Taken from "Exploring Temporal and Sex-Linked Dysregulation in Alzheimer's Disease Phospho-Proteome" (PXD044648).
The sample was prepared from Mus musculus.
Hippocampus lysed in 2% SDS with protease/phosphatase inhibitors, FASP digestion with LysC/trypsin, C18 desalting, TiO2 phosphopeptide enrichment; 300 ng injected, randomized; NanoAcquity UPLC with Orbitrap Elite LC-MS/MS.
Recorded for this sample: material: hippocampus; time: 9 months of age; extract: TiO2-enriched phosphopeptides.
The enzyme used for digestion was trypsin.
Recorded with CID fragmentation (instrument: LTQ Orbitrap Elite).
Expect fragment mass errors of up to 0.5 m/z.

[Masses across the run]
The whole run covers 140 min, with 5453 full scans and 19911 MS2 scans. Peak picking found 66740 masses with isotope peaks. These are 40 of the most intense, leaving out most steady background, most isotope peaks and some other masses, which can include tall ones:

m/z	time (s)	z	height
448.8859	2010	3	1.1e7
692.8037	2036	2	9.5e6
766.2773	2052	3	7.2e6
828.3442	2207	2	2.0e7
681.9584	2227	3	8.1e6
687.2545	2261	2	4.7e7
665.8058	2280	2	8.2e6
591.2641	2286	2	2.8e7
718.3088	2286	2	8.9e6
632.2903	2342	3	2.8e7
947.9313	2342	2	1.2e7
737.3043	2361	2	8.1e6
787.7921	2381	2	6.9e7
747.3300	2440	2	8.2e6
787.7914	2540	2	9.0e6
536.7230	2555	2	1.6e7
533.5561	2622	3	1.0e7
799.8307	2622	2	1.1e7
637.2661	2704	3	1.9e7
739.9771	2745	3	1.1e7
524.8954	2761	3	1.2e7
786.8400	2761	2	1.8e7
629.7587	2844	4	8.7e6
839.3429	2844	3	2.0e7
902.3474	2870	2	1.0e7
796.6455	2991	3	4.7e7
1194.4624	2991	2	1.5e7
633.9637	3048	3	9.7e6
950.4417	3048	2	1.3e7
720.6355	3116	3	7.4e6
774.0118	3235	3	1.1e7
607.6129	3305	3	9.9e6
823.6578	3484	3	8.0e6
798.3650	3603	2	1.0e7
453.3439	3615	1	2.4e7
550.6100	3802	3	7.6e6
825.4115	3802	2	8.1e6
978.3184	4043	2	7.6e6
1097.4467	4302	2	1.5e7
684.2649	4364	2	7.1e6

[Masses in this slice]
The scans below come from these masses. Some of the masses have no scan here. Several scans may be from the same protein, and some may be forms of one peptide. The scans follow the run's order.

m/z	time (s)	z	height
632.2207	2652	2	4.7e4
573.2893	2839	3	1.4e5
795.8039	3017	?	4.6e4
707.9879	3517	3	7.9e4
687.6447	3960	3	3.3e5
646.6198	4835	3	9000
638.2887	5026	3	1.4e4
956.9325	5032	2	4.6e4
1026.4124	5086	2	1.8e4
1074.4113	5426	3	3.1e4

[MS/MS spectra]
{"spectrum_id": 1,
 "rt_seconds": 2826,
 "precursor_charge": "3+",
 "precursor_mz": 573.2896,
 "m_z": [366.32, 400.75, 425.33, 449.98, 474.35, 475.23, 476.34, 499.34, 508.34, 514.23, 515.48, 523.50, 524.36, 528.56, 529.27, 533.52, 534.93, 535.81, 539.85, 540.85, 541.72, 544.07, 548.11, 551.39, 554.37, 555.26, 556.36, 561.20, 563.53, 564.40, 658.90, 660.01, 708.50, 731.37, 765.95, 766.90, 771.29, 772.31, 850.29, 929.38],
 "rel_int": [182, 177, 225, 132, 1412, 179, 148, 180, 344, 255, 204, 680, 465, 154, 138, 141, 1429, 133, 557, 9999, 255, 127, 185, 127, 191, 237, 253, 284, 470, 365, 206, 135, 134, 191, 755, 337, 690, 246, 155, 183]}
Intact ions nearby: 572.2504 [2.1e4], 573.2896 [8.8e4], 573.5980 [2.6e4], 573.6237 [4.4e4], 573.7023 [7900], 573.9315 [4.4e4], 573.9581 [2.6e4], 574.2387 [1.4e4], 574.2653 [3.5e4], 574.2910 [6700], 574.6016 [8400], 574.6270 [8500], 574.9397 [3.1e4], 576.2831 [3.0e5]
Putative peptide: RLEDEQPPTLS(ph)PKK (strong)
Peak assignments:
425.33 y8-H3PO4 2+
474.35 y8 2+ or b8-H2O 2+
514.23 b4
540.85 p-H3PO4 3+
771.29 b6
772.31 b6 M+1

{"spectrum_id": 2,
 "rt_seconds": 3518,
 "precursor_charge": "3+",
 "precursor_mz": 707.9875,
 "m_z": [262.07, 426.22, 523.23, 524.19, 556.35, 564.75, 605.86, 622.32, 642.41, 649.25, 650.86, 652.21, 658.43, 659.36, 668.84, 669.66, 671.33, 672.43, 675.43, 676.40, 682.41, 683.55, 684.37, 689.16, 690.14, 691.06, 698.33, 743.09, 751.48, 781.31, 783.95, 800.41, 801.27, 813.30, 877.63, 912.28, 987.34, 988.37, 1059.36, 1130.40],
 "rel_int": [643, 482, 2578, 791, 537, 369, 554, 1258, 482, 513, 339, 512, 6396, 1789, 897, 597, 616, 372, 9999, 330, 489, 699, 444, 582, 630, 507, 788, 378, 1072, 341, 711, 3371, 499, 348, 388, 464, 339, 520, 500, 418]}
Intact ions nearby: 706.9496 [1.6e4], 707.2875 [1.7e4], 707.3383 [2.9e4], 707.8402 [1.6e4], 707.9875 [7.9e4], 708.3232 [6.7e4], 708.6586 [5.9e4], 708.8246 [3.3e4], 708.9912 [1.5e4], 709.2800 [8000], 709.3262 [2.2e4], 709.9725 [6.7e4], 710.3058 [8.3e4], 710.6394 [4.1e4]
Putative peptide: KQEAVQEVS(ph)FDEEPGPPR (very strong)
Peak assignments:
262.07 y5 2+
426.22 y4
523.23 y5
524.19 y5 M+1
556.35 b5
564.75 b10-H3PO4 2+
605.86 y10 2+
622.32 b11-H3PO4 2+
652.21 y6
675.43 p-H3PO4 3+
751.48 b13-H3PO4 2+
781.31 y7
783.95 y13 2+
800.41 b13 2+
813.30 b7
912.28 b8

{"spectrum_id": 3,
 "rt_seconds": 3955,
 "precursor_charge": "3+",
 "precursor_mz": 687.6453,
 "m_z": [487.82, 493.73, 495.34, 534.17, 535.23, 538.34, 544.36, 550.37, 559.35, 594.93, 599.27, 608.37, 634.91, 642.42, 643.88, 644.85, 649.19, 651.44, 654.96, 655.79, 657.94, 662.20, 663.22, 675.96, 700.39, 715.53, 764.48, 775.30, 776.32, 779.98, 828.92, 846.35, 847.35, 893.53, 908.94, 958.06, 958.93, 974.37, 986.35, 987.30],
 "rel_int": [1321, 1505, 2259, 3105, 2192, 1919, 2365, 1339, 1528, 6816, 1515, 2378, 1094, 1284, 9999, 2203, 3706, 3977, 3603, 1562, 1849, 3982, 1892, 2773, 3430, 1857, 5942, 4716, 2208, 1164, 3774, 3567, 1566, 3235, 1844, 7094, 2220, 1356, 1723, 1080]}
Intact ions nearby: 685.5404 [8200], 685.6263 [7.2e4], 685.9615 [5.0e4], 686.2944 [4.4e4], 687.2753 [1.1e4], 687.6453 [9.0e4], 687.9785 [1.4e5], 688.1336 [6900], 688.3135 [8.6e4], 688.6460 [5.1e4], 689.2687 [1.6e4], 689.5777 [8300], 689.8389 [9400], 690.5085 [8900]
Putative peptide: RSYSS(ph)PDITQALQEEEK (weak); or RS(ph)YSSPDITQALQEEEK (very weak); or RSYS(ph)SPDITQALQEEEK (very weak)
The site of the modification is ambiguous.
Peak assignments, taking the likeliest candidate:
487.82 y8 2+
493.73 b8 2+
495.34 b9-H3PO4 2+
534.17 y4
538.34 y9 2+
544.36 b9 2+
559.35 b10-H3PO4 2+
594.93 y10 2+ or b11-H3PO4 2+
599.27 b10-H2O 2+
608.37 b10 2+
634.91 b11-H2O 2+
643.88 b11 2+
651.44 b12-H3PO4 2+
654.96 p-H3PO4 3+
662.20 y5
663.22 y5 M+1
700.39 b12 2+
715.53 b13-H3PO4 2+
764.48 b13 2+
775.30 y6
776.32 y6 M+1
779.98 b14-H3PO4 2+
828.92 b14 2+
846.35 y7
847.35 y7 M+1
893.53 b15 2+
908.94 b16-H3PO4 2+
958.06 b16 2+
974.37 y8
986.35 b8
987.30 b8 M+1

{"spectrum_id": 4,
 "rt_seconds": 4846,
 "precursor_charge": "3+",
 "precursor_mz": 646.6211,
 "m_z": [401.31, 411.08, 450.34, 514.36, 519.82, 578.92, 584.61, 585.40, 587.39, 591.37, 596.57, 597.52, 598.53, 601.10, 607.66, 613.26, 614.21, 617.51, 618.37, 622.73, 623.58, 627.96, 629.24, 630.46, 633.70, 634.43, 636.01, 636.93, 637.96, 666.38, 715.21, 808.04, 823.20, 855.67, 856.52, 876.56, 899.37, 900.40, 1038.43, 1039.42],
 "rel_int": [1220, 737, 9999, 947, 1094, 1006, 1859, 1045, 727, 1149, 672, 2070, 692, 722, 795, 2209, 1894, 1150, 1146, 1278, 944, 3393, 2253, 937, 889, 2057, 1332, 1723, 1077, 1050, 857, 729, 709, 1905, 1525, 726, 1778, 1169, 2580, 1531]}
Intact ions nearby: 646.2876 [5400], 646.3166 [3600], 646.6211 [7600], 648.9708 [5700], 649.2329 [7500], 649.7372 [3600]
Putative peptide: LIYFEDEQPPT(ph)LS(ph)PK selected as M+1 (strong)
Peak assignments:
401.31 y7-H3PO4 2+
411.08 y3
450.34 y7 2+
514.36 y8 2+
519.82 b8 2+
578.92 y9 2+
587.39 y10-H3PO4 2+
607.66 b10-H2O 2+
666.38 b5
715.21 b12-H3PO4 2+
899.37 y7
900.40 y7 M+1
1038.43 b8
1039.42 b8 M+1

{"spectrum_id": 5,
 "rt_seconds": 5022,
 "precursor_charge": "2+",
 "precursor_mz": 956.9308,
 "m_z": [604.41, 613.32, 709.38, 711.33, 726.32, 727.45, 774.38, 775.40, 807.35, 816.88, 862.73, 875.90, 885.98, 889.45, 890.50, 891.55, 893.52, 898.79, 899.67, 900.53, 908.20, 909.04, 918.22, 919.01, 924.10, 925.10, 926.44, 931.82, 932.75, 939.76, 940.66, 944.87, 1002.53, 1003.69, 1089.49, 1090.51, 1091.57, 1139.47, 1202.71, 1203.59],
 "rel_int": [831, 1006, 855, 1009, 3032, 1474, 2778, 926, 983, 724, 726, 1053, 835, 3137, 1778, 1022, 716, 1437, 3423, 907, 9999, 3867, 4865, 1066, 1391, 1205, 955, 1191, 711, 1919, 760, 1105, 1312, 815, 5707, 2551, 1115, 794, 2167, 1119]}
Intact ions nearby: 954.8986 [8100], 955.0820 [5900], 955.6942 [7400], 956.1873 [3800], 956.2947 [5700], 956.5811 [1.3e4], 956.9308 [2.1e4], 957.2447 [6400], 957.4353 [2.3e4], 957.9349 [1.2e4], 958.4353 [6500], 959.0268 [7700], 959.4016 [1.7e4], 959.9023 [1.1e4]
Putative peptide: NS(ph)DSNLLSLDGLDNEVK (weak); or NSDS(ph)NLLSLDGLDNEVK (weak)
The site of the modification is ambiguous.
Peak assignments, taking the likeliest candidate:
604.41 y5
613.32 b6-H3PO4
711.33 b6
726.32 b7-H3PO4
727.45 b7-H3PO4 M+1
774.38 y7
775.40 y7 M+1
807.35 b7-NH3
816.88 y15 2+
889.45 y8
890.50 y8 M+1
893.52 b8-H2O
908.20 p-H3PO4 2+
926.44 b9-H3PO4
1002.53 y9
1003.69 y9 M+1
1089.49 y10
1090.51 y10 M+1
1139.47 b10
1202.71 y11
1203.59 y11 M+1

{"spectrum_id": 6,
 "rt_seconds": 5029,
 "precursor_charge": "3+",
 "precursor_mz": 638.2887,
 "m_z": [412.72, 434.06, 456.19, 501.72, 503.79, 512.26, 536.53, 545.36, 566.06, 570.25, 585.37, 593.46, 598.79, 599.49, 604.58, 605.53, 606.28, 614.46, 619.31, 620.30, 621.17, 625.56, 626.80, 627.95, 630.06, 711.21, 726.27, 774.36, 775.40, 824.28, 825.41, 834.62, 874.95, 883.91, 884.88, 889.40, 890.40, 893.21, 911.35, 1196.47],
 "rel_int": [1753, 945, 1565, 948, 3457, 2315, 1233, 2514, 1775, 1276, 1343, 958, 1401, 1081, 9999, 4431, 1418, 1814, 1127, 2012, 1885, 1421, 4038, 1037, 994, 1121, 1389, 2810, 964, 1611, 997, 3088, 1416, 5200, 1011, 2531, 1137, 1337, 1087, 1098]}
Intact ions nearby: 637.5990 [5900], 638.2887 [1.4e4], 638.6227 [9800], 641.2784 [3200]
Putative peptide: NSDS(ph)NLLSLDGLDNEVK (weak); or NS(ph)DSNLLSLDGLDNEVK (weak)
The site of the modification is ambiguous.
Peak assignments, taking the likeliest candidate:
456.19 b8 2+
501.72 y9 2+
503.79 b9-H2O 2+
545.36 y10 2+
570.25 b10 2+
598.79 b11 2+
604.58 y5
711.21 b6
726.27 b7-H3PO4
774.36 y7
775.40 y7 M+1
824.28 b7
825.41 b7 M+1
834.62 b15 2+
874.95 b16-H2O 2+
883.91 b16 2+
889.40 y8
890.40 y8 M+1
911.35 b8
1196.47 b11

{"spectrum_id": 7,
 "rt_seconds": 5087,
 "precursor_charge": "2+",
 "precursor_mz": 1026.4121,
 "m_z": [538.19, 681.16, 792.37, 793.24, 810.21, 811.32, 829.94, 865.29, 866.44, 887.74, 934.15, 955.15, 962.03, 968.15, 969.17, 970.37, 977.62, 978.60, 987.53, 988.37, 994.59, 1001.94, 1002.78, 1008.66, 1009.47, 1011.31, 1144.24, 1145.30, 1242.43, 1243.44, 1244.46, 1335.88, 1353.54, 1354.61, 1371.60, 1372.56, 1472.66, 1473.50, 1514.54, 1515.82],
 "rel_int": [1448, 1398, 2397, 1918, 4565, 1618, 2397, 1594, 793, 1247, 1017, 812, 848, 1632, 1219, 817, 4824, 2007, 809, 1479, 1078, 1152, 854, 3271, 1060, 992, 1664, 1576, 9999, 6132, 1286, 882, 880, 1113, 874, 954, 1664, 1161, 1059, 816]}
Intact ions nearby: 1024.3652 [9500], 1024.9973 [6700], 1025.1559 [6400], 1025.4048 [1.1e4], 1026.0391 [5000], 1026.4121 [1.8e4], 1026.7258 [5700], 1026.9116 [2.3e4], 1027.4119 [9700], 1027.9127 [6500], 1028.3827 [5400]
Putative peptide: DYDWTEPLS(ph)PTEDEFK (very strong)
Peak assignments:
538.19 y4
681.16 b5
810.21 b6
811.32 b6 M+1
829.94 y13 2+
865.29 y7
866.44 y7 M+1
977.62 p-H3PO4 2+
1242.43 y10
1243.44 y10 M+1
1353.54 y11-H2O
1371.60 y11
1472.66 y12
1473.50 y12 M+1
1514.54 b12

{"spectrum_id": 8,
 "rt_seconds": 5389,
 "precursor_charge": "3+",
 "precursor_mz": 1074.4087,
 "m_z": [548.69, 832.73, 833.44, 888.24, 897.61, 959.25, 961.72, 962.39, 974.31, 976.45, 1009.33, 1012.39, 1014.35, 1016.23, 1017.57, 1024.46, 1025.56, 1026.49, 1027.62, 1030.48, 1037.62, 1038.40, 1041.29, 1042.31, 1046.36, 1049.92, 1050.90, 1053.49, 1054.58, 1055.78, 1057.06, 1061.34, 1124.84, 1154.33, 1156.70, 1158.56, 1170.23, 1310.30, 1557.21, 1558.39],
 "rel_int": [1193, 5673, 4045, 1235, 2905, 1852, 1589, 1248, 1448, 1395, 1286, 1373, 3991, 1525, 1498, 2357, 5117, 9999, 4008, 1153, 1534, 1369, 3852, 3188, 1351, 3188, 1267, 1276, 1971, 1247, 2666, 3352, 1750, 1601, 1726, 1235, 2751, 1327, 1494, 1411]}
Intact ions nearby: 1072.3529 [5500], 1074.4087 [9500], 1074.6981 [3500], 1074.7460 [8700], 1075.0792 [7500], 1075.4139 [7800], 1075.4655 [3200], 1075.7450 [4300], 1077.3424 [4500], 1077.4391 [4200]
Putative peptide: TS(ph)ESS(ph)EEFLEEEPEQGVIDFEDESGDK (very weak); or TSES(ph)S(ph)EEFLEEEPEQGVIDFEDESGDK (very weak); or TS(ph)ES(ph)SEEFLEEEPEQGVIDFEDESGDK (very weak)
The site of the modification is ambiguous.
Peak assignments, taking the likeliest candidate:
832.73 y15 2+
888.24 y16-H2O 2+
897.61 y16 2+
959.25 b8-H3PO4
961.72 y17 2+
1026.49 y18 2+
1041.29 y9
1057.06 b8
1154.33 y10
1156.70 y20 2+
1170.23 b9

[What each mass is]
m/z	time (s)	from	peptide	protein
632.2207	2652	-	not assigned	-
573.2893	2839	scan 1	RLEDEQPPTLS(ph)PKK	Kcnma1
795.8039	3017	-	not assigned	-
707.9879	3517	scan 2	KQEAVQEVS(ph)FDEEPGPPR	Mast3
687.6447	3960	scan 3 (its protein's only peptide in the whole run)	RSYSS(ph)PDITQALQEEEK (site uncertain)	Usp8 (rests on one peptide)
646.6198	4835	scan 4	LIYFEDEQPPT(ph)LS(ph)PK selected as M+1	a variant or close relative of Kcnma1
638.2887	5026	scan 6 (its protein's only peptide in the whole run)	NSDS(ph)NLLSLDGLDNEVK (site uncertain)	Trappc8 (rests on one peptide)
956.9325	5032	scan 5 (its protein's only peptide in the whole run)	NS(ph)DSNLLSLDGLDNEVK (site uncertain)	Trappc8 (rests on one peptide)
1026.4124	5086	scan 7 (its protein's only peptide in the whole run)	DYDWTEPLS(ph)PTEDEFK	Dpp9 (rests on one peptide)
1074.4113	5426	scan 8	TS(ph)ESS(ph)EEFLEEEPEQGVIDFEDESGDK (only a guess)	Fam169a, if the peptide is right

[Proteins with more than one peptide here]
- Scans 1 and 4: 2 peptides of Calcium-activated potassium channel subunit alpha-1 (Kcnma1, Q08460) or of its close relatives.